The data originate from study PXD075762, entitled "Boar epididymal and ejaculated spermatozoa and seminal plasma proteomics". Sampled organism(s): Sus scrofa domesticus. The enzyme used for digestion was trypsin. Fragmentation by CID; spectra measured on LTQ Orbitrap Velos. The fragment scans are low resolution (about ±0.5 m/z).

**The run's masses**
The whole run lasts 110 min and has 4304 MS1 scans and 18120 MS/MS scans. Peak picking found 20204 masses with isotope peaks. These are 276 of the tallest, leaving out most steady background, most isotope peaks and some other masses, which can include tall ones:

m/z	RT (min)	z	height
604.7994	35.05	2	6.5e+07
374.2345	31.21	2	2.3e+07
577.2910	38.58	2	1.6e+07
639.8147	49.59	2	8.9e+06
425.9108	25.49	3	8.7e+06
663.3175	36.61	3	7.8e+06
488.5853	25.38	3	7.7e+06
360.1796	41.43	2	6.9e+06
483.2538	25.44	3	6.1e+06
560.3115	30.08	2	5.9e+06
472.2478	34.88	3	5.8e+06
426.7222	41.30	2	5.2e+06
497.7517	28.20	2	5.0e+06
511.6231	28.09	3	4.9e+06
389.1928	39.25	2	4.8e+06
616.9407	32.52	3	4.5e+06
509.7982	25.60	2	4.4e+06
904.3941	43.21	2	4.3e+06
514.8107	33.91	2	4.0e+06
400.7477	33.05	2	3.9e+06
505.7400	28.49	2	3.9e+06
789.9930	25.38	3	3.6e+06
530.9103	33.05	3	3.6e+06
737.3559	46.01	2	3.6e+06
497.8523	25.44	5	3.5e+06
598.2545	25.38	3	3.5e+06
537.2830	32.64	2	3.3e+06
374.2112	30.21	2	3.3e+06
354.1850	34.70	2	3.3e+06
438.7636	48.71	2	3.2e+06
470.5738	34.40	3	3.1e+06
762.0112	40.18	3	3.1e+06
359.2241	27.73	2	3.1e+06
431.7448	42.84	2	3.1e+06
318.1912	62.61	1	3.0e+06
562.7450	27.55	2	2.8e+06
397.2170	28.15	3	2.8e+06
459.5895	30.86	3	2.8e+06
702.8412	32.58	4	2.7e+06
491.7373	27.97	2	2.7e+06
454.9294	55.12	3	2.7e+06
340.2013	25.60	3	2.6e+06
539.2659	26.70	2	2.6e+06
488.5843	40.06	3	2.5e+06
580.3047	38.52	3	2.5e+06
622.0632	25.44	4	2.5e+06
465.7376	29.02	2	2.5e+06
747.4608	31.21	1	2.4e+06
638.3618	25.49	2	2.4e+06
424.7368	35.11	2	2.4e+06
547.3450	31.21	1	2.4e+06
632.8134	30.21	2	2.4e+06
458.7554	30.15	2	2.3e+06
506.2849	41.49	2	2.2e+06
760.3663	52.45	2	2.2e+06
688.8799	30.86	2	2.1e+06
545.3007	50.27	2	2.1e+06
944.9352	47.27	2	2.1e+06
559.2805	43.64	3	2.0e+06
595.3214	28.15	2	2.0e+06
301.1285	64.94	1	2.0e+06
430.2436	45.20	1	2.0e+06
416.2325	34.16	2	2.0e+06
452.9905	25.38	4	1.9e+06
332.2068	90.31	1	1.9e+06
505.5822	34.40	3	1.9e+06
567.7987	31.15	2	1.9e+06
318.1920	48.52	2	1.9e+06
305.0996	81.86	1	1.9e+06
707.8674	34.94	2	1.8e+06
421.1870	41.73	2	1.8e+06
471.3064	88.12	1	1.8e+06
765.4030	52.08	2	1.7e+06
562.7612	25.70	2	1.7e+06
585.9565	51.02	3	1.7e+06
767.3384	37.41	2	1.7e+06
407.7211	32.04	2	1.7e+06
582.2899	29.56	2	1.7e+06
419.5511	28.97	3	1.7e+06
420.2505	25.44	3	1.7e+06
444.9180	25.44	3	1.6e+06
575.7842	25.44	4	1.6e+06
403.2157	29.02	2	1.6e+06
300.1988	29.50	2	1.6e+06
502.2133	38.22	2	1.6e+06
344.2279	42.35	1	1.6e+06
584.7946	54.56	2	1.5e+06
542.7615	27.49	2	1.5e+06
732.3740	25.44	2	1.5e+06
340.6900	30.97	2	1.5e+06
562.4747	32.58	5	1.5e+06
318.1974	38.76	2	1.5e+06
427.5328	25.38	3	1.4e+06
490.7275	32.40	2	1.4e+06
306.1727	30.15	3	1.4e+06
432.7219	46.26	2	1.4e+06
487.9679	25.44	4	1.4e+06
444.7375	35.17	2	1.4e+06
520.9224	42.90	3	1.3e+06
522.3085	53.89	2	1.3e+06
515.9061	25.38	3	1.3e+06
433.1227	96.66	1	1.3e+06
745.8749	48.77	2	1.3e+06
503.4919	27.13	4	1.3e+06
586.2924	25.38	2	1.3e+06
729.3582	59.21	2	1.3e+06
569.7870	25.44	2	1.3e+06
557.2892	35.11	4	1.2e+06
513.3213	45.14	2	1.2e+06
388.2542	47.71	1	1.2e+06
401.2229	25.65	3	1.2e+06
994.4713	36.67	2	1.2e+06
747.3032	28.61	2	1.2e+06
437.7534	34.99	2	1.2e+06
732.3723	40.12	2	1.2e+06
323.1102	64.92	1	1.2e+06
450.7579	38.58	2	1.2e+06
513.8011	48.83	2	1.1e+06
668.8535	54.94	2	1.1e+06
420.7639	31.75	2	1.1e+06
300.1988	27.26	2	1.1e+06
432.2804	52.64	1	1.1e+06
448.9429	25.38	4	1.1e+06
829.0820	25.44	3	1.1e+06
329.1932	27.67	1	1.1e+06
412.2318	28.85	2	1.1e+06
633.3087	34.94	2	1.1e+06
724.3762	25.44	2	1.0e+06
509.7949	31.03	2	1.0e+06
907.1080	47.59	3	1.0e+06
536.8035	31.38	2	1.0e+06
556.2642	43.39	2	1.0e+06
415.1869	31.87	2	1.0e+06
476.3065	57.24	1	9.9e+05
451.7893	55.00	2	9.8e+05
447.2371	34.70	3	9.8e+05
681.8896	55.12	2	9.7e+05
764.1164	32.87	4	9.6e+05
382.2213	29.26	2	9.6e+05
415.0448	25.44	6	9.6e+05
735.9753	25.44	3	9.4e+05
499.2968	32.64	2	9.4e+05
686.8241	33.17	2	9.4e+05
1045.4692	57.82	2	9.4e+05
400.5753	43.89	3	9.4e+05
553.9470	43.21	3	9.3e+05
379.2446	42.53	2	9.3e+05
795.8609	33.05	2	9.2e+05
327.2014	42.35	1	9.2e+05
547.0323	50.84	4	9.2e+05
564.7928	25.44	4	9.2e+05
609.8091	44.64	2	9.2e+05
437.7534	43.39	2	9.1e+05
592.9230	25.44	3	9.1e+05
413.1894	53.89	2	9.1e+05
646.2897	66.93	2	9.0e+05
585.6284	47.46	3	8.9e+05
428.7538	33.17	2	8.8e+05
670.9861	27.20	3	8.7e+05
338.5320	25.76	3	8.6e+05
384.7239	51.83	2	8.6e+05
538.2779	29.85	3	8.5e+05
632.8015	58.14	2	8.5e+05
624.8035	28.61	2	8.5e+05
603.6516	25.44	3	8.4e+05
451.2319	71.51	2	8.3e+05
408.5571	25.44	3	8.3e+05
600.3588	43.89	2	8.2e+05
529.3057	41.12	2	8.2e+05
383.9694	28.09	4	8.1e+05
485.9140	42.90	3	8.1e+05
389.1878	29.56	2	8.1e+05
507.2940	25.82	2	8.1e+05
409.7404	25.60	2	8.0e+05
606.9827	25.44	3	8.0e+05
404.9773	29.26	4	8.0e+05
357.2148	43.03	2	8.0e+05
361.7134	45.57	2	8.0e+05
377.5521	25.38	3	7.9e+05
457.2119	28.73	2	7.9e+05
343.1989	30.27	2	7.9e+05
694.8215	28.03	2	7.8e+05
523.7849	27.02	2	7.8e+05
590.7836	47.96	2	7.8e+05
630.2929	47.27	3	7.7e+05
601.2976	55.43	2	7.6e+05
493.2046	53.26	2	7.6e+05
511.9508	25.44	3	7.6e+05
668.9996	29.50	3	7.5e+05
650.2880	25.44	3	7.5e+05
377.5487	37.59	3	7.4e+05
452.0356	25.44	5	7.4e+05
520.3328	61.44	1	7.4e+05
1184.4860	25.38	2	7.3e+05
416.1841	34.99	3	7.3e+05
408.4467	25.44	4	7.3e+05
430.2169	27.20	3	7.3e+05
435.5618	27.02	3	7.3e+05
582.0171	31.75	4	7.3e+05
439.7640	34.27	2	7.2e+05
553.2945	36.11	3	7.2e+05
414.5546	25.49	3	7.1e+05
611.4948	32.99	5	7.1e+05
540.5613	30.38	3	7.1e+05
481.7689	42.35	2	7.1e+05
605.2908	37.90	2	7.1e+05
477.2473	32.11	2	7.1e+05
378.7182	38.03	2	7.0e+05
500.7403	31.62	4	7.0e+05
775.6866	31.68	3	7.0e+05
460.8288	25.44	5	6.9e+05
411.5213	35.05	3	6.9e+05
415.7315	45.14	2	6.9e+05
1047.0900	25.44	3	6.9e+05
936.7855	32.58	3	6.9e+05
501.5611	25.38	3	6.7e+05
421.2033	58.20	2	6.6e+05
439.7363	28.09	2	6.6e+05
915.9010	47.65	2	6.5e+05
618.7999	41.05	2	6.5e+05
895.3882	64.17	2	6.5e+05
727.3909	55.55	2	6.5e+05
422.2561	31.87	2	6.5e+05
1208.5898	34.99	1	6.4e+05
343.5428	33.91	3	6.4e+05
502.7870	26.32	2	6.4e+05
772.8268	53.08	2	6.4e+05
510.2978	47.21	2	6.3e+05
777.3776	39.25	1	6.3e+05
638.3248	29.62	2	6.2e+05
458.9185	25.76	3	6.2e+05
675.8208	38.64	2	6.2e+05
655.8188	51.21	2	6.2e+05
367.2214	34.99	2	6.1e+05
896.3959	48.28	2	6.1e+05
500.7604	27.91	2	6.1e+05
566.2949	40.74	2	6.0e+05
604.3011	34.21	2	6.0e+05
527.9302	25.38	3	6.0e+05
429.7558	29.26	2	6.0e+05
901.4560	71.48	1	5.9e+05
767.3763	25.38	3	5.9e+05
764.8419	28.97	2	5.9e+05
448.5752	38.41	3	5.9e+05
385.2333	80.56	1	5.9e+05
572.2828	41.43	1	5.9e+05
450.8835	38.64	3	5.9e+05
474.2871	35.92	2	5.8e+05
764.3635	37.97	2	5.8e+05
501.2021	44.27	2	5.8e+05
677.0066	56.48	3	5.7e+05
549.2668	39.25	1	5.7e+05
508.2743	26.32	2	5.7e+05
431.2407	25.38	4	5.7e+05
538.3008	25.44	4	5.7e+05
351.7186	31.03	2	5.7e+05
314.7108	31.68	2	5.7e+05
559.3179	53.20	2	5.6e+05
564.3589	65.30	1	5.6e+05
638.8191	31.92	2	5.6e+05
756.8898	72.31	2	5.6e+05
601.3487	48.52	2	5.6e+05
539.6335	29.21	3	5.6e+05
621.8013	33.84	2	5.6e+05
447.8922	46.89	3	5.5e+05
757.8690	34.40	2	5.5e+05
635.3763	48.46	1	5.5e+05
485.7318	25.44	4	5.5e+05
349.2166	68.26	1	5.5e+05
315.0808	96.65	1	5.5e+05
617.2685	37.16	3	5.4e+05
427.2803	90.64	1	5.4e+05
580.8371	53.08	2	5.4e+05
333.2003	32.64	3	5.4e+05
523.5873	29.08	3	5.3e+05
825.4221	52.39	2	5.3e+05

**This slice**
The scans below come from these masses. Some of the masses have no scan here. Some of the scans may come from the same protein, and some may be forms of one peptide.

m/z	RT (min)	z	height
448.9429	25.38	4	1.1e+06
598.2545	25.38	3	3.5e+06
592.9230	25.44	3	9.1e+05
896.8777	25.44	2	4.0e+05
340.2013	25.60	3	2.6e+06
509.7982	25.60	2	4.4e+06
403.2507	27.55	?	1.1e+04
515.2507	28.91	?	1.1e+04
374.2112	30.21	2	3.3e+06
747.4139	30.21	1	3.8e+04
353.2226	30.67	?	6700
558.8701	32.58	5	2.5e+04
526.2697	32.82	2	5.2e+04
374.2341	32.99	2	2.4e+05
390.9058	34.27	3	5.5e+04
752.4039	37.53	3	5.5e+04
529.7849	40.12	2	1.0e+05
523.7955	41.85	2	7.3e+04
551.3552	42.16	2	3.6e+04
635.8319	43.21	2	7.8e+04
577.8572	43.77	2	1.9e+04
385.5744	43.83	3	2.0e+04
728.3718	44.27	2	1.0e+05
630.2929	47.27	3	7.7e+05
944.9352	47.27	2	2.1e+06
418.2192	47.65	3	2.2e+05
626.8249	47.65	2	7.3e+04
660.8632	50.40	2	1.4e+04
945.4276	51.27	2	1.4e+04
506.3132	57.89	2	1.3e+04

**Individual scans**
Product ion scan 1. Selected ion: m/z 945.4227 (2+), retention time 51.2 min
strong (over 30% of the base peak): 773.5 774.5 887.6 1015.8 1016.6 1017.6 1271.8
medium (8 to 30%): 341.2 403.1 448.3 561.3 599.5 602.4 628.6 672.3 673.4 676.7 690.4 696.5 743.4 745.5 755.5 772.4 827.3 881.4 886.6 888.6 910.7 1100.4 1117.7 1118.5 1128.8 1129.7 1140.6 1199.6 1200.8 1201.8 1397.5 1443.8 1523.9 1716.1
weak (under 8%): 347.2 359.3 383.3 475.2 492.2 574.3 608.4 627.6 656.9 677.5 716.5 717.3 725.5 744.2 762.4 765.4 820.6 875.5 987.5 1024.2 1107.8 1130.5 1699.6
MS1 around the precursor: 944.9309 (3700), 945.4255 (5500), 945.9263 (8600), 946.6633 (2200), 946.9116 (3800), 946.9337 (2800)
Proposed peptides:
#1 ESC(cam)GGQAAIENPN(deam)LC(cam)LR (likely, 65%)
#2 ESC(cam)GGQAAIEN(deam)PNLC(cam)LR (unlikely, 25%)
The site of the modification is ambiguous.
From: Transmembrane protein 190 (TMEM190, A0A8D1UJD2)
Identified fragments (best match):
ion	m/z
y6	773.5
y7	887.6
y8	1016.6
y6 iso1	774.5
y8 iso1	1017.6
y11	1271.8
y4	561.3
y9	1129.7
b7-H2O	672.3
y16++	881.4
y6-H2O	755.5
b11	1117.7
y3	448.3
b8-H2O	743.4
b7	690.4
b11-NH3	1100.4
b6-NH3	602.4
y7 iso1	888.6
y5	676.7
y9 iso1	1130.5
y11-H2O++	627.6
b3-H2O	359.3

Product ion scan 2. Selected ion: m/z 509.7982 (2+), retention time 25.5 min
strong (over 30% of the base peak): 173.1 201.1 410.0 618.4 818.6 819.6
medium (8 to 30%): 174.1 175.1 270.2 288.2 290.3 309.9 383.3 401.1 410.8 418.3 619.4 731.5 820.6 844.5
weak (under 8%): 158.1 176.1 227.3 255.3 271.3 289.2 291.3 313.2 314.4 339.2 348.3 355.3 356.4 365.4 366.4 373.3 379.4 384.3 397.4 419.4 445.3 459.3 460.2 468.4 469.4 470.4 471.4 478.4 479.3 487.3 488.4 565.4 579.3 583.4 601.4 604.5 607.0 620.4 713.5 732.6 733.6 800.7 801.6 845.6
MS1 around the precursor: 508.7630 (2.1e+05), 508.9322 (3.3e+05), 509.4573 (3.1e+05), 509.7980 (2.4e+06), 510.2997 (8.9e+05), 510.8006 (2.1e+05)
Proposed peptides:
#1 TVSLLSKDR (confident, 99%)
From: Transmembrane protein 190 (TMEM190, A0A8D1UJD2)
Identified fragments:
ion	m/z
y7++	410.0
y7	818.6
a2	173.1
y5	618.4
y7 iso1	819.6
b2	201.1
y1	175.1
y5 iso1	619.4
b4-H2O	383.3
y6	731.5
b8	844.5
b3-H2O	270.2
y3	418.3
y5++	309.9
b3	288.2
y2	290.3
y6 iso1	732.6
b8 iso1	845.6
b6-H2O	583.4
y8++	459.3
b4-H2O iso1	384.3
y3 iso1	419.4
a4	373.3
y4-H2O	487.3

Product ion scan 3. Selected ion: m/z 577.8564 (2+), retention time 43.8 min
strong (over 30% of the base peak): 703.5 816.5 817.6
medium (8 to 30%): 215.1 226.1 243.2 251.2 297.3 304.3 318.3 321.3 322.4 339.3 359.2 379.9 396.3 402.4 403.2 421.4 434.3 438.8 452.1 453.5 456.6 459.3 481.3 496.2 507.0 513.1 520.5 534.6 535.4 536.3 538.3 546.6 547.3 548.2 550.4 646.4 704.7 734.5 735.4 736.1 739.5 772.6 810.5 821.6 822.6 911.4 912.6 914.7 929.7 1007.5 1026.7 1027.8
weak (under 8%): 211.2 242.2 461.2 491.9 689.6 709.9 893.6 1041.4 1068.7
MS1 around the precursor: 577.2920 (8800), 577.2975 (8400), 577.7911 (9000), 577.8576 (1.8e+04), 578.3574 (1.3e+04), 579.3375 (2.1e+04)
Proposed peptides:
#1 KPIIGVLMQR (confident, 99%)
From: folate gamma-glutamyl hydrolase (A0A480PM73)
Identified fragments:
ion	m/z
y7	816.5
y6	703.5
y7 iso1	817.6
b3-H2O	321.3
y9	1026.7
y8	929.7
y4	547.3
b2	226.1
b3	339.3
y5	646.4
y4 iso1	548.2
y3 or b4-H2O	434.3

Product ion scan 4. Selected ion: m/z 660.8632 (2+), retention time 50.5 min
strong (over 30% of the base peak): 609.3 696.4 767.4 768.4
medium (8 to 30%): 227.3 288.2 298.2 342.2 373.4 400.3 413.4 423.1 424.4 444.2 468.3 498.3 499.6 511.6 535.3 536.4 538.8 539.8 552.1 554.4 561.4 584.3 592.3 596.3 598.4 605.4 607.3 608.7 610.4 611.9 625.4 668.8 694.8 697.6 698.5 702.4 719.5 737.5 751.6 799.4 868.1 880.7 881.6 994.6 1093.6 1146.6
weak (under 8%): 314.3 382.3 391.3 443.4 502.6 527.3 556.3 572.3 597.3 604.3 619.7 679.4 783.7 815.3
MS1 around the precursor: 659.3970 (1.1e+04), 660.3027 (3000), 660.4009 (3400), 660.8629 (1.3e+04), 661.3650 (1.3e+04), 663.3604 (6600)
Proposed peptides:
#1 TIILLASGEM(ox)TR (confident, 99%)
From: Maestro heat like repeat family member 1 (A0A4X1UPW3)
Identified fragments:
ion	m/z
y7	767.4
y5	609.3
y6	696.4
y7 iso1	768.4
b5-H2O	536.4
b9-H2O or y8	880.7
b5	554.4
y5-NH3	592.3
b8-H2O	751.6
y4-NH3	535.3
b6	625.4
y3	423.1
a4	413.4
y5 iso1	610.4
b11	1146.6
y6-NH3	679.4

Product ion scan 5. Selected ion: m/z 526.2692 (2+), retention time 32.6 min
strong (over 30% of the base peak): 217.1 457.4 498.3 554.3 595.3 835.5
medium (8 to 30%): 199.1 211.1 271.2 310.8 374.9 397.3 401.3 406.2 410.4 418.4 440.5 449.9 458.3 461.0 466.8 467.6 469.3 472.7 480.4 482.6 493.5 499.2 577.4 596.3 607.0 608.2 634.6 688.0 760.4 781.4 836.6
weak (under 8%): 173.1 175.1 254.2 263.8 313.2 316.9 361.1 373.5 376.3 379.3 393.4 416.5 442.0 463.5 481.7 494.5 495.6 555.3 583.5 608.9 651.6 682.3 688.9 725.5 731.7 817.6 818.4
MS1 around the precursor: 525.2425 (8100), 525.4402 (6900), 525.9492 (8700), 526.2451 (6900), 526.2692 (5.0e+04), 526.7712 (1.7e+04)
Proposed peptides:
#1 NRWPPPSPT (confident, 99%)
From: Protein MENT (C4H1orf56, A0A8D0XNL4)
Identified fragments:
ion	m/z
b3	457.4
y6	595.3
b7	835.5
y5	498.3
y2	217.1
b4	554.3
b8++	466.8
b3 iso1	458.3
y6 iso1	596.3
y6-H2O	577.4
y4	401.3
b2	271.2
y7	781.4
y2-H2O	199.1
y8++	469.3
b6++	374.9
y5 iso1	499.2
b7 iso1	836.6
b2-NH3	254.2
b4 iso1	555.3
b7-NH3	818.4
b7-H2O	817.6

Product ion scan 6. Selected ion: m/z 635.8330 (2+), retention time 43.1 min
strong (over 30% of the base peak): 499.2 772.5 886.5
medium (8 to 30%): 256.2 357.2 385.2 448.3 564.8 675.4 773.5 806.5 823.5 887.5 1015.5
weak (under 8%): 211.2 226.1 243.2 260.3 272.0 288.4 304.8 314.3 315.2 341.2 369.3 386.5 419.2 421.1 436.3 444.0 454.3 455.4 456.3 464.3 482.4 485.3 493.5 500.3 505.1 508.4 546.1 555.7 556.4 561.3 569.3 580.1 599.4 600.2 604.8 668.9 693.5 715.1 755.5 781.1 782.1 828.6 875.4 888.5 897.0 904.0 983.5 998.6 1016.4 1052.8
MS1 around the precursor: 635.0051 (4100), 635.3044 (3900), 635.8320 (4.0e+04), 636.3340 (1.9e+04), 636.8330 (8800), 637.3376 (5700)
Proposed peptides:
#1 AAIENPNLC(cam)LR (confident, 99%)
From: Transmembrane protein 190 (TMEM190, A0A8D1UJD2)
Identified fragments:
ion	m/z
y6	772.5
y7	886.5
b5	499.2
y8	1015.5
y6 iso1	773.5
y3	448.3
y7 iso1	887.5
y9++	564.8
b8-NH3	806.5
a4	357.2
y5	675.4
b8	823.5
b3	256.2
b4	385.2
y8 iso1	1016.4
y4	561.3
b9	983.5
y6-NH3	755.5
b5 iso1	500.3
y2	288.4

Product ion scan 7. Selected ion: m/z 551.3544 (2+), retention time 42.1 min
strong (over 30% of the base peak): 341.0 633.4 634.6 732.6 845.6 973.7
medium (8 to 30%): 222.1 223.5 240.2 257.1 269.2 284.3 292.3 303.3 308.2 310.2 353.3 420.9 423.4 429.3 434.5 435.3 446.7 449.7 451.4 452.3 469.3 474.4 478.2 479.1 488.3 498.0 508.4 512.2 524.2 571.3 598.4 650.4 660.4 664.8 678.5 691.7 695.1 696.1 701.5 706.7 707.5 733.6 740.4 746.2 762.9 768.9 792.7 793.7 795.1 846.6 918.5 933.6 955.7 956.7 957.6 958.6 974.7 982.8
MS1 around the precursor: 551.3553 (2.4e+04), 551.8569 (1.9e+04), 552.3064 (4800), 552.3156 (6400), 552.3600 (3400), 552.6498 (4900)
Proposed peptides:
#1 KQLVPLLYK (confident, 99%)
From: Hedgehog protein (DHH, A0A4X1WCP1)
Identified fragments:
ion	m/z
y5	633.4
y7	845.6
y8	973.7
y6	732.6
y5 iso1	634.6
b2-NH3	240.2
b7	792.7
y3 or y7++	423.4
b3-NH3	353.3
y7 iso1	846.6
b4-NH3	452.3
y8 iso1	974.7
b2	257.1
b8	955.7
y2-H2O	292.3
b4	469.3
y2	310.2
b4-H2O	451.4
b7 iso1	793.7
y6 iso1	733.6

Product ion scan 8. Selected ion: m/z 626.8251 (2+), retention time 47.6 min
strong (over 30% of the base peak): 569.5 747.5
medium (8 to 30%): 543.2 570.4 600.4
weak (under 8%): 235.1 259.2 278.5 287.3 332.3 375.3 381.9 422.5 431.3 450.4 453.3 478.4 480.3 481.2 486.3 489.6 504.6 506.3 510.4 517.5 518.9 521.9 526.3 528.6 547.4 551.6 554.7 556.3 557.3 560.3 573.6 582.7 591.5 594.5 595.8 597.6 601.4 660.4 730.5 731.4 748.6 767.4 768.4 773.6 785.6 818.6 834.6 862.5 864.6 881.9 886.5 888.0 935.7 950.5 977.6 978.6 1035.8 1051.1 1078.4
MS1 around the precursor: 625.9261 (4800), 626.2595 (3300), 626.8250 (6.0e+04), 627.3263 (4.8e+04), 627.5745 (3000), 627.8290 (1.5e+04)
Proposed peptides:
#1 DSFRFGGPLTR (confident, 99%)
From: Protein MENT (C4H1orf56, A0A8D0XNL4)
Identified fragments:
ion	m/z
y10++	569.5
y7	747.5
y6	600.4
y5	543.2
b4	506.3
y7 iso1	748.6
y6 iso1	601.4
b10	1078.4
y8-NH3	886.5
y2-NH3	259.2
b7	767.4
b8	864.6
b9	977.6
y4	486.3

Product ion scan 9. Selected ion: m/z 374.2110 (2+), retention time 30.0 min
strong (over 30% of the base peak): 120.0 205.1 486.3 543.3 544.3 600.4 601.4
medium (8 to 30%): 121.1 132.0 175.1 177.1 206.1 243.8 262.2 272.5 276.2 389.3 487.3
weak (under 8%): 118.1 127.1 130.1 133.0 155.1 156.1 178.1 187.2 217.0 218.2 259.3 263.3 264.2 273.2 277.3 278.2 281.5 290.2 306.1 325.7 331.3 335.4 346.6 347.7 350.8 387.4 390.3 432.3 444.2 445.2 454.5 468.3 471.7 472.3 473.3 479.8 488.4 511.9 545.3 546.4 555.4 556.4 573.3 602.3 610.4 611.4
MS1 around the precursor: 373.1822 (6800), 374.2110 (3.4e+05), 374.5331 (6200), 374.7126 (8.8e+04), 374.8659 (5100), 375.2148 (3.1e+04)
Relative to scan 8, the neutral mass is about 505.23 Da lighter. Recurring here: scan 8's y4, y5 and y6. Shifted by that mass: that scan's b7 to 262.2 (b3 here), b9 to 472.3 (b5 here), b10 to 573.3 (b6 here).
Proposed peptides:
#1 FGGPLTR (confident, 99%)
From: Protein MENT (C4H1orf56, A0A8D0XNL4)
Identified fragments:
ion	m/z
y5	543.3
b2	205.1
y6	600.4
y4	486.3
b3	262.2
a2	177.1
y4++	243.8
y5++	272.5
y4 iso1	487.3
y2	276.2
y3	389.3
y1	175.1
b5	472.3
b6	573.3
y4-H2O	468.3
b5 iso1	473.3

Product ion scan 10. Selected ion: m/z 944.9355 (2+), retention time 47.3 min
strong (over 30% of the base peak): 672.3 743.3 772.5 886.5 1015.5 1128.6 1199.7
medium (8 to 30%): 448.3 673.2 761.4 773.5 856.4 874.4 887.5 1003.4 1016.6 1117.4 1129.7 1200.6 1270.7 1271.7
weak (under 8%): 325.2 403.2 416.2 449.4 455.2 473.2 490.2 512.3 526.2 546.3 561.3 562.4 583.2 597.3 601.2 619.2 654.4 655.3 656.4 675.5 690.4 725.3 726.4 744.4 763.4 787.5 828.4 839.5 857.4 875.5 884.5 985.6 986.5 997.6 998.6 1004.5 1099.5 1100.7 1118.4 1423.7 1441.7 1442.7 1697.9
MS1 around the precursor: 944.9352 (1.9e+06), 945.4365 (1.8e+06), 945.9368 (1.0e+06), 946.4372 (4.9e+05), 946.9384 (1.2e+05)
Relative to scan 6, the neutral mass is about 618.21 Da heavier. Recurring here: scan 6's y3, y4, y5, y6, y7 and y8. Shifted by that mass: scan 6's b3 to 874.4 (b9 here), b4 to 1003.4 (b10 here), b5 to 1117.4 (b11 here), b8 to 1441.7 (b14 here).
Proposed peptides:
#1 ESC(cam)GGQAAIENPNLC(cam)LR (confident, 99%)
From: Transmembrane protein 190 (TMEM190, A0A8D1UJD2)
Identified fragments:
ion	m/z
y6	772.5
y8	1015.5
y7	886.5
y9	1128.6
b7-H2O	672.3
y10	1199.7
b8-H2O	743.3
y8 iso1	1016.6
y9 iso1	1129.7
y7 iso1	887.5
y6 iso1	773.5
y10 iso1	1200.6
y11	1270.7
y3	448.3
b11	1117.4
b9	874.4
b10	1003.4
b9-H2O	856.4
y11 iso1	1271.7
b8	761.4
b11 iso1	1118.4
b6-H2O	601.2
b5-H2O	473.2
b8-H2O iso1	744.4
b14	1441.7
y4	561.3
b10-H2O	985.6
b7	690.4
b10 iso1	1004.5
b11-H2O	1099.5
b14-H2O	1423.7
y8-H2O	997.6
y3 iso1	449.4
b9 iso1	875.5
b6	619.2
y5	675.5
b4-H2O	416.2
b14 iso1	1442.7
b16-NH3	1697.9

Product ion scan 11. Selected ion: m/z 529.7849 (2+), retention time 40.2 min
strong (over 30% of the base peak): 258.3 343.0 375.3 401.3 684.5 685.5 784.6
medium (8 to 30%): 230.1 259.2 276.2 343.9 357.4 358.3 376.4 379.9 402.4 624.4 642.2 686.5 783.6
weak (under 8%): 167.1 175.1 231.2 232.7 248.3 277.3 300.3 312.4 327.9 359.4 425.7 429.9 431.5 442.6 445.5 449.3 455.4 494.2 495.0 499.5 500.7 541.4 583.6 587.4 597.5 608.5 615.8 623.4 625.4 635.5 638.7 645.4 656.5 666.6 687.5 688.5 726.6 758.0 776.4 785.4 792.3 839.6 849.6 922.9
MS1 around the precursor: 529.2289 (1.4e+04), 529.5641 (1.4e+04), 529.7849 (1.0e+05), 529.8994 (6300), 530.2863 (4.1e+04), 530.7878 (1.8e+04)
Proposed peptides:
#1 QFVPSVPER (confident, 99%)
From: Hedgehog protein (DHH, A0A4X1WCP1)
Identified fragments:
ion	m/z
y6	684.5
y6++	343.0
b2-H2O	258.3
b3	375.3
y3	401.3
b3-NH3	358.3
b3-H2O	357.4
y7	783.6
b2	276.2
y1	175.1
y5	587.4
b3-NH3 iso1	359.4
b5-H2O	541.4
a2	248.3

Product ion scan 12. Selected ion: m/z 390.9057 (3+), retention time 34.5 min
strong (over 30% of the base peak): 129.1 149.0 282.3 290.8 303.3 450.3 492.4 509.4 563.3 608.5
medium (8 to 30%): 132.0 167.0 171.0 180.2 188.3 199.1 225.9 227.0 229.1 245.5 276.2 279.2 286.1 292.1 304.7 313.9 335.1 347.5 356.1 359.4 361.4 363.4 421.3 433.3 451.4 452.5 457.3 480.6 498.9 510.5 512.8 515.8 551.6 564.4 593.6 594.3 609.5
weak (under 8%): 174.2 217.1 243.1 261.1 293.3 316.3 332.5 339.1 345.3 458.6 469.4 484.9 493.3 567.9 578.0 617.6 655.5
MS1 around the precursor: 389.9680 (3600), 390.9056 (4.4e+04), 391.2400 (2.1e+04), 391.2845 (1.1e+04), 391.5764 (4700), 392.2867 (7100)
Proposed peptides:
#1 KPIIGVLM(ox)QR (confident, 99%)
From: folate gamma-glutamyl hydrolase (A0A480PM73)
Identified fragments:
ion	m/z
b6	608.5
y4	563.3
y4++	282.3
y3	450.3
b5	509.4
y2	303.3
b7++	361.4
b6 iso1	609.5
y4 iso1	564.4
y3++	225.9
b6++	304.7
b5 iso1	510.5
b9++	498.9
y3 iso1	451.4

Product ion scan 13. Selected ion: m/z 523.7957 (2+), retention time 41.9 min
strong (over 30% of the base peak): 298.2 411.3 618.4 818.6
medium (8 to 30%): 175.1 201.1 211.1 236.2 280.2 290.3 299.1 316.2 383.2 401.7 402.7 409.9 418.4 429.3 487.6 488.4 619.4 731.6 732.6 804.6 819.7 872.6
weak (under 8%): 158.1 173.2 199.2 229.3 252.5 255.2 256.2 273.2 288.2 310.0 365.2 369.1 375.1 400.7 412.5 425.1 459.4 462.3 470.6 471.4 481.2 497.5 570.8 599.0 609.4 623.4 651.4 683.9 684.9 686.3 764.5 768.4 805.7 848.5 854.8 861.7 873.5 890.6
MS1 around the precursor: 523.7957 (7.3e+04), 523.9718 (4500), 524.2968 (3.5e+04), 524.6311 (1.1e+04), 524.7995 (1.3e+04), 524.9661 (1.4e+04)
Proposed peptides:
#1 LTTLLSQDR (probable, 95%)
From: SAM domain-containing protein (A0A8D1SSX0)
Identified fragments:
ion	m/z
y5	618.4
b3-H2O	298.2
b4-H2O	411.3
y3	418.4
y6	731.6
y1	175.1
b3	316.2
y5 iso1	619.4
b8	872.6
y4-NH3	488.4
b4	429.3
y6 iso1	732.6
y2	290.3
a3	288.2
b8 iso1	873.5
y2-NH3	273.2

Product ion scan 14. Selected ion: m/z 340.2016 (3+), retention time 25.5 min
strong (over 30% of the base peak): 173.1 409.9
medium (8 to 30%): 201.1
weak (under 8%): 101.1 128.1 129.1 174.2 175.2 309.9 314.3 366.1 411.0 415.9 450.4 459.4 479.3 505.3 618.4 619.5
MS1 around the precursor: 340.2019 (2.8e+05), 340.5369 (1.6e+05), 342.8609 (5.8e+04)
The same neutral mass as scan 2, in a different charge state and at about the same time. Shared peaks include that scan's y5, y5++, y7++ and y8++.
Proposed peptides:
#1 TVSLLSKDR (confident, 99%)
From: Transmembrane protein 190 (TMEM190, A0A8D1UJD2)
Identified fragments:
ion	m/z
y7++	409.9
a2	173.1
b2 or b4++	201.1
y8++	459.4
y5++	309.9
y4	505.3
y5	618.4

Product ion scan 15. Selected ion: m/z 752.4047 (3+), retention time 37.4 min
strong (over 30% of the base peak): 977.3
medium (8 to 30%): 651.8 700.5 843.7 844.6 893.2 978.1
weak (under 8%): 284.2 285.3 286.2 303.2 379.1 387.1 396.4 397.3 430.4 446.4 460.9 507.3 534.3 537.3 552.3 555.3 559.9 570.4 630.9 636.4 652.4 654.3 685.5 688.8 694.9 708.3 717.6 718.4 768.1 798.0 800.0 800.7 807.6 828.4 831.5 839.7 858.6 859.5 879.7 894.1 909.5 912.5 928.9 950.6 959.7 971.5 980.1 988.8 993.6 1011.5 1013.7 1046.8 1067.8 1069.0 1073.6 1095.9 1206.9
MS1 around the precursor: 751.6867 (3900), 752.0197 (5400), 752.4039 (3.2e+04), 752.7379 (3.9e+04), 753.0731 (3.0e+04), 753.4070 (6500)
Proposed peptides:
#1 SSQPAVSQAGAVVSKPTTLPSSR (confident, 99%)
From: NADH:ubiquinone oxidoreductase core subunit S7 (NDUFS7, A0A8D1ELJ5)
Identified fragments:
ion	m/z
y20++	977.3
y17++	843.7
y20+++	651.8
y18++	893.2
y14++	700.5
y19++	928.9
a9	828.4
y16++	800.0
y8	858.6
y4	446.4
b3-H2O	285.3
b3	303.2

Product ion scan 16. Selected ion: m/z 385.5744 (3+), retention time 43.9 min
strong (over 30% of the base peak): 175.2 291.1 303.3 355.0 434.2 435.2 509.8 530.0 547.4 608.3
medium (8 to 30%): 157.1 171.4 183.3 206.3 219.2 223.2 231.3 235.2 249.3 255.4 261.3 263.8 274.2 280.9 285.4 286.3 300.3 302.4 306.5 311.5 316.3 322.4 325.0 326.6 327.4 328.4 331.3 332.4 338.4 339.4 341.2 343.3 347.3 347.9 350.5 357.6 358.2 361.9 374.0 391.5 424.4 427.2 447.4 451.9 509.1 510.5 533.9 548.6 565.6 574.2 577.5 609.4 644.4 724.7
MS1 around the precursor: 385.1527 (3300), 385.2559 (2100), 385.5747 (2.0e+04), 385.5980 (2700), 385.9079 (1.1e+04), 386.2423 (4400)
Relative to scan 12, this peptide measures about 15.99 Da lighter. Recurring here: scan 12's y2. Shifted by that mass: that scan's y3 to 434.2, y4 to 547.4.
Proposed peptides:
#1 KPIIGVLMQR (confident, 99%)
From: folate gamma-glutamyl hydrolase (A0A480PM73)
Identified fragments:
ion	m/z
y3	434.2
y4	547.4
y2	303.3
y1	175.2
y3 iso1	435.2
b5++	255.4
b3	339.4

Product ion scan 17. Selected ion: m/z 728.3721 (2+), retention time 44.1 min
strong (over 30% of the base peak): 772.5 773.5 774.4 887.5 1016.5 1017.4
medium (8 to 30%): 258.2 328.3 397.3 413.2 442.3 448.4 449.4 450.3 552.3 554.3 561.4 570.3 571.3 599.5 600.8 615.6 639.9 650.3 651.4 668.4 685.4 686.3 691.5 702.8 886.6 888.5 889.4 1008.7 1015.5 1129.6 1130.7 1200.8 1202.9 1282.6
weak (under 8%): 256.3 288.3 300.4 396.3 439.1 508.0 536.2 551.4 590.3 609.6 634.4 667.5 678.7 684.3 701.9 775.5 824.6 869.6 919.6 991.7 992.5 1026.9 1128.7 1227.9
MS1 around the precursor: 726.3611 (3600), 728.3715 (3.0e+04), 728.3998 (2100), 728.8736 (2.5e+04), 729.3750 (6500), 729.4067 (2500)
Against scan 6, the neutral mass is about 185.08 Da heavier. Shared peaks include that scan's y2, y3, y4, y6, y7 and y8. Moved by the same mass: scan 6's b4 to 570.3 (b6 here), b5 to 684.3 (b7 here), b8 to 1008.7 (b10 here).
Proposed peptides:
#1 GQAAIENPNLC(cam)LR (confident, 99%)
From: Transmembrane protein 190 (TMEM190, A0A8D1UJD2)
Identified fragments:
ion	m/z
y6	772.5
y3	448.4
y7	886.6
y8	1015.5
b4	328.3
b6	570.3
b10	1008.7
a5	413.2
y3 iso1	449.4
b6-H2O	552.3
y4	561.4
y9	1128.7
y7-NH3	869.6
b7	684.3
b10-NH3	991.7
b7-NH3	667.5
a4	300.4
y2	288.3

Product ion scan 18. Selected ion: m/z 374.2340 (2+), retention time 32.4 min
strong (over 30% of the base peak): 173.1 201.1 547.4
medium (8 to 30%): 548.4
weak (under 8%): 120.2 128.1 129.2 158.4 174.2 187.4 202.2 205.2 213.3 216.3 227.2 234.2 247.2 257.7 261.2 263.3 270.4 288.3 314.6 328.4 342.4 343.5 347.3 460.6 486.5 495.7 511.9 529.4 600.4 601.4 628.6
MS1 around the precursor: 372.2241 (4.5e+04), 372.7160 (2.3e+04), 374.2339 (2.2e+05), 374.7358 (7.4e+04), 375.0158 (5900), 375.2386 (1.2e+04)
Compared with scan 2, the neutral mass is about 271.13 Da lighter. The peaks in common include that scan's b2 and b3. Moved by the same mass: scan 2's y5 to 347.3 (y3 here), y6 to 460.6 (y4 here), y7 to 547.4 (y5 here).
Proposed peptides:
#1 TVSLLSK (probable, 85%)
From: Transmembrane protein 190 (TMEM190, A0A8D1UJD2)
Identified fragments:
ion	m/z
y5	547.4
a2	173.1
b2	201.1
y5 iso1	548.4
y3	347.3
y2	234.2
b3	288.3
y4	460.6

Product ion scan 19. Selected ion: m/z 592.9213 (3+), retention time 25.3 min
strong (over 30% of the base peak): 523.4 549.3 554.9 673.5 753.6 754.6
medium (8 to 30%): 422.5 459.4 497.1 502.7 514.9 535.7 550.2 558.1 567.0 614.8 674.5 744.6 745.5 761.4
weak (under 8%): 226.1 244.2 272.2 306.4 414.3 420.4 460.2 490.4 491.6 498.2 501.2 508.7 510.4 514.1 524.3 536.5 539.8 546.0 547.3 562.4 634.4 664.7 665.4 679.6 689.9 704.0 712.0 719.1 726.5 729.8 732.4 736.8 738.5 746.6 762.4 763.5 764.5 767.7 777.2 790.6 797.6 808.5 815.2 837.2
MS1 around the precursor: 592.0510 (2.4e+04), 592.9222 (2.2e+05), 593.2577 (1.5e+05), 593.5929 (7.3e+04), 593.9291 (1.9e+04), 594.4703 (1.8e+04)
Proposed peptides:
#1 DGVC(cam)YHQRPDENMR (confident, 99%)
From: Transmembrane protein 190 (TMEM190, A0A8D1UJD2)
Identified fragments:
ion	m/z
y11++	753.6
y13+++	554.9
y10++	673.5
y8++	523.4
y4	549.3
y11+++	502.7
y12+++	535.7
y6	761.4
y11-H2O++	744.6
y4 iso1	550.2
y7++	459.4
b10++	614.8
y3	420.4
a3	244.2
b3	272.2
y2	306.4
y6 iso1	762.4
b6	732.4

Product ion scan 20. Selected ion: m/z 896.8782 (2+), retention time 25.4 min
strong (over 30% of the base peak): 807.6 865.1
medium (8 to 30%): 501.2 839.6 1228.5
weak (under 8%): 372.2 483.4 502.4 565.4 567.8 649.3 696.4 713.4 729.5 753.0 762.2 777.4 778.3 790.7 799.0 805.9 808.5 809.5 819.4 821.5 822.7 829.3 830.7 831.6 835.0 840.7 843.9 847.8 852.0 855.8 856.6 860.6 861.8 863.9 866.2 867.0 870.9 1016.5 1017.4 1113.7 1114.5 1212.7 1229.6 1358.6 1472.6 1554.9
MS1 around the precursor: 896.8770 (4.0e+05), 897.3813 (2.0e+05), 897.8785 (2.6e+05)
Proposed peptides:
#1 DGVC(cam)YHQRPDENM(ox)R (probable, 90%)
From: Transmembrane protein 190 (TMEM190, A0A8D1UJD2)
Identified fragments:
ion	m/z
y13++	839.6
b10	1228.5
b10 iso1	1229.6
y4	565.4
y13-H2O++	830.7
y6	777.4
b8	1016.5
y6 iso1	778.3
b8 iso1	1017.4

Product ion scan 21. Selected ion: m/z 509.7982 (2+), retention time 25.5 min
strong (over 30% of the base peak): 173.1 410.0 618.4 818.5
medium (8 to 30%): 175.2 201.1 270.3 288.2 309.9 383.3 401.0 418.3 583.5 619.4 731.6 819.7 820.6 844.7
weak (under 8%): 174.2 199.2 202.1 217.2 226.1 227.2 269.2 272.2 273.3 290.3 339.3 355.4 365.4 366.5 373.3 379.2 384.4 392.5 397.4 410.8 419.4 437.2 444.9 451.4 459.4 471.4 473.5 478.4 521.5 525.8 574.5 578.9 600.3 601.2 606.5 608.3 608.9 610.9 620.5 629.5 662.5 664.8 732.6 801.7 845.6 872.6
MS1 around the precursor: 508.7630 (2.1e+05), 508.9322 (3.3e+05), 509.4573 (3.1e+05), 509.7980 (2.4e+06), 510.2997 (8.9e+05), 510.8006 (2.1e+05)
Same precursor as scan 2 and at about the same time. Recurring here: scan 2's y1, y2, y3, y5, y5++, y6, y7 and y7++.
Proposed peptides:
#1 TVSLLSKDR (confident, 99%)
From: Transmembrane protein 190 (TMEM190, A0A8D1UJD2)
Identified fragments:
ion	m/z
y7	818.5
y7++	410.0
a2	173.1
y5	618.4
b2	201.1
y1	175.2
y7 iso1	819.7
y5 iso1	619.4
b3-H2O	270.3
b4-H2O	383.3
y3	418.3
y6	731.6
b3	288.2
b8	844.7
y5++	309.9
b6-H2O	583.5
y2	290.3
y6 iso1	732.6
y3 iso1	419.4
b4-H2O iso1	384.4
y2-H2O	272.2
b8 iso1	845.6

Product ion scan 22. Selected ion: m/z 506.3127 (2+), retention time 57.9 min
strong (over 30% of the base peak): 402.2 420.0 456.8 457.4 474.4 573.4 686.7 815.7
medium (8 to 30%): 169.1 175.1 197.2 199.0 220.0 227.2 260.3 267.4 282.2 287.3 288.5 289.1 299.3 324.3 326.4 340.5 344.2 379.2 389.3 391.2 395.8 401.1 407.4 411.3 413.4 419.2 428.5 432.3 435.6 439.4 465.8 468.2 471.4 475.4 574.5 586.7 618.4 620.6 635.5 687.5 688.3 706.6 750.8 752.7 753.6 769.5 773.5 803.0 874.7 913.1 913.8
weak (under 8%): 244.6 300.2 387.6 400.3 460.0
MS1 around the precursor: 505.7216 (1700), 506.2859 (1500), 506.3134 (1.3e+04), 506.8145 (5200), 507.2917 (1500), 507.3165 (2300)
Proposed peptides:
#1 VPELVSVLR (confident, 99%)
From: Maestro heat like repeat family member 1 (A0A4X1UPW3)
Identified fragments:
ion	m/z
y8++	456.8
y7	815.7
y4	474.4
y5	573.4
y6	686.7
b2	197.2
b4	439.4
y5 iso1	574.5
y6 iso1	687.5
a2	169.1
y2	288.5
b3	326.4
y4 iso1	475.4
b7-H2O	706.6
y1	175.1
y3	387.6

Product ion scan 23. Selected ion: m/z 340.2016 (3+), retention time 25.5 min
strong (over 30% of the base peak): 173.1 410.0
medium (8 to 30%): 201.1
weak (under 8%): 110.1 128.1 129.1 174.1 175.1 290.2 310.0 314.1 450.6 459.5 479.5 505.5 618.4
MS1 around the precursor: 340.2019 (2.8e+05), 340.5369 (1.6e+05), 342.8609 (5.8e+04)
Same precursor as scan 14 and at about the same time. Recurring here: that scan's y5, y5++, y7++ and y8++.
Proposed peptides:
#1 TVSLLSKDR (confident, 99%)
From: Transmembrane protein 190 (TMEM190, A0A8D1UJD2)
Identified fragments:
ion	m/z
y7++	410.0
a2	173.1
b2 or b4++	201.1
y8++	459.5
y5++	310.0
y2	290.2
y5	618.4

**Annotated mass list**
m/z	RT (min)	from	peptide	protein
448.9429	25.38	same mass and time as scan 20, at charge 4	DGVC(cam)YHQRPDENM(ox)R	TMEM190
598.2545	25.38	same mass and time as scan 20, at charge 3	DGVC(cam)YHQRPDENM(ox)R	TMEM190
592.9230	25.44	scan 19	DGVC(cam)YHQRPDENMR	TMEM190
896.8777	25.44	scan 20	DGVC(cam)YHQRPDENM(ox)R	TMEM190
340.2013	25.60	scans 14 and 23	TVSLLSKDR	TMEM190
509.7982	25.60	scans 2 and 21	TVSLLSKDR	TMEM190
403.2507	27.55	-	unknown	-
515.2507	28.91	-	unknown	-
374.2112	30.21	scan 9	FGGPLTR	C4H1orf56
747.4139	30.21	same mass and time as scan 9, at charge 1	FGGPLTR	C4H1orf56
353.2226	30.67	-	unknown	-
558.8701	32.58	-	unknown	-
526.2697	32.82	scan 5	NRWPPPSPT	C4H1orf56
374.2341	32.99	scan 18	TVSLLSK	TMEM190
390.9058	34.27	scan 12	KPIIGVLM(ox)QR	folate gamma-glutamyl hydrolase (A0A480PM73)
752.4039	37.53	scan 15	SSQPAVSQAGAVVSKPTTLPSSR	NDUFS7
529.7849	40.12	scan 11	QFVPSVPER	DHH
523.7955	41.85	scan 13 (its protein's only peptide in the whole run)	LTTLLSQDR	SAM domain-containing protein (A0A8D1SSX0) (rests on one peptide)
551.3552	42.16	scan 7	KQLVPLLYK	DHH
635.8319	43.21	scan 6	AAIENPNLC(cam)LR	TMEM190
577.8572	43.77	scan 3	KPIIGVLMQR	folate gamma-glutamyl hydrolase (A0A480PM73)
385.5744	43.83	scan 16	KPIIGVLMQR	folate gamma-glutamyl hydrolase (A0A480PM73)
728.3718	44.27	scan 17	GQAAIENPNLC(cam)LR	TMEM190
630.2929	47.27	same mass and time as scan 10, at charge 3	ESC(cam)GGQAAIENPNLC(cam)LR	TMEM190
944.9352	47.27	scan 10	ESC(cam)GGQAAIENPNLC(cam)LR	TMEM190
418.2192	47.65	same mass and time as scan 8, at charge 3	DSFRFGGPLTR	C4H1orf56
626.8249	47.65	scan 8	DSFRFGGPLTR	C4H1orf56
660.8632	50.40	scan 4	TIILLASGEM(ox)TR	Maestro heat like repeat family member 1 (A0A4X1UPW3)
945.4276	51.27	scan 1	ESC(cam)GGQAAIENPN(deam)LC(cam)LR (site uncertain)	TMEM190
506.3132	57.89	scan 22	VPELVSVLR	Maestro heat like repeat family member 1 (A0A4X1UPW3)

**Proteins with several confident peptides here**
- Scans 1, 2, 6, 10, 14, 17, 18, 19, 20, 21 and 23: 6 peptides of Transmembrane protein 190 (TMEM190, A0A8D1UJD2). These scans cover residues 41-57, 64-77 and 125-133 of its 181 residues.
- Scans 4 and 22: 2 peptides of Maestro heat like repeat family member 1 (A0A4X1UPW3). These scans cover residues 271-282 and 1275-1283 of its 1824 residues.
- Scans 5, 8 and 9: 3 peptides of Protein MENT (C4H1orf56, A0A8D0XNL4). These scans cover residues 36-46 and 182-190 of its 349 residues.
- Scans 7 and 11: 2 peptides of Hedgehog protein (DHH, A0A4X1WCP1). These scans cover residues 38-55 of its 396 residues.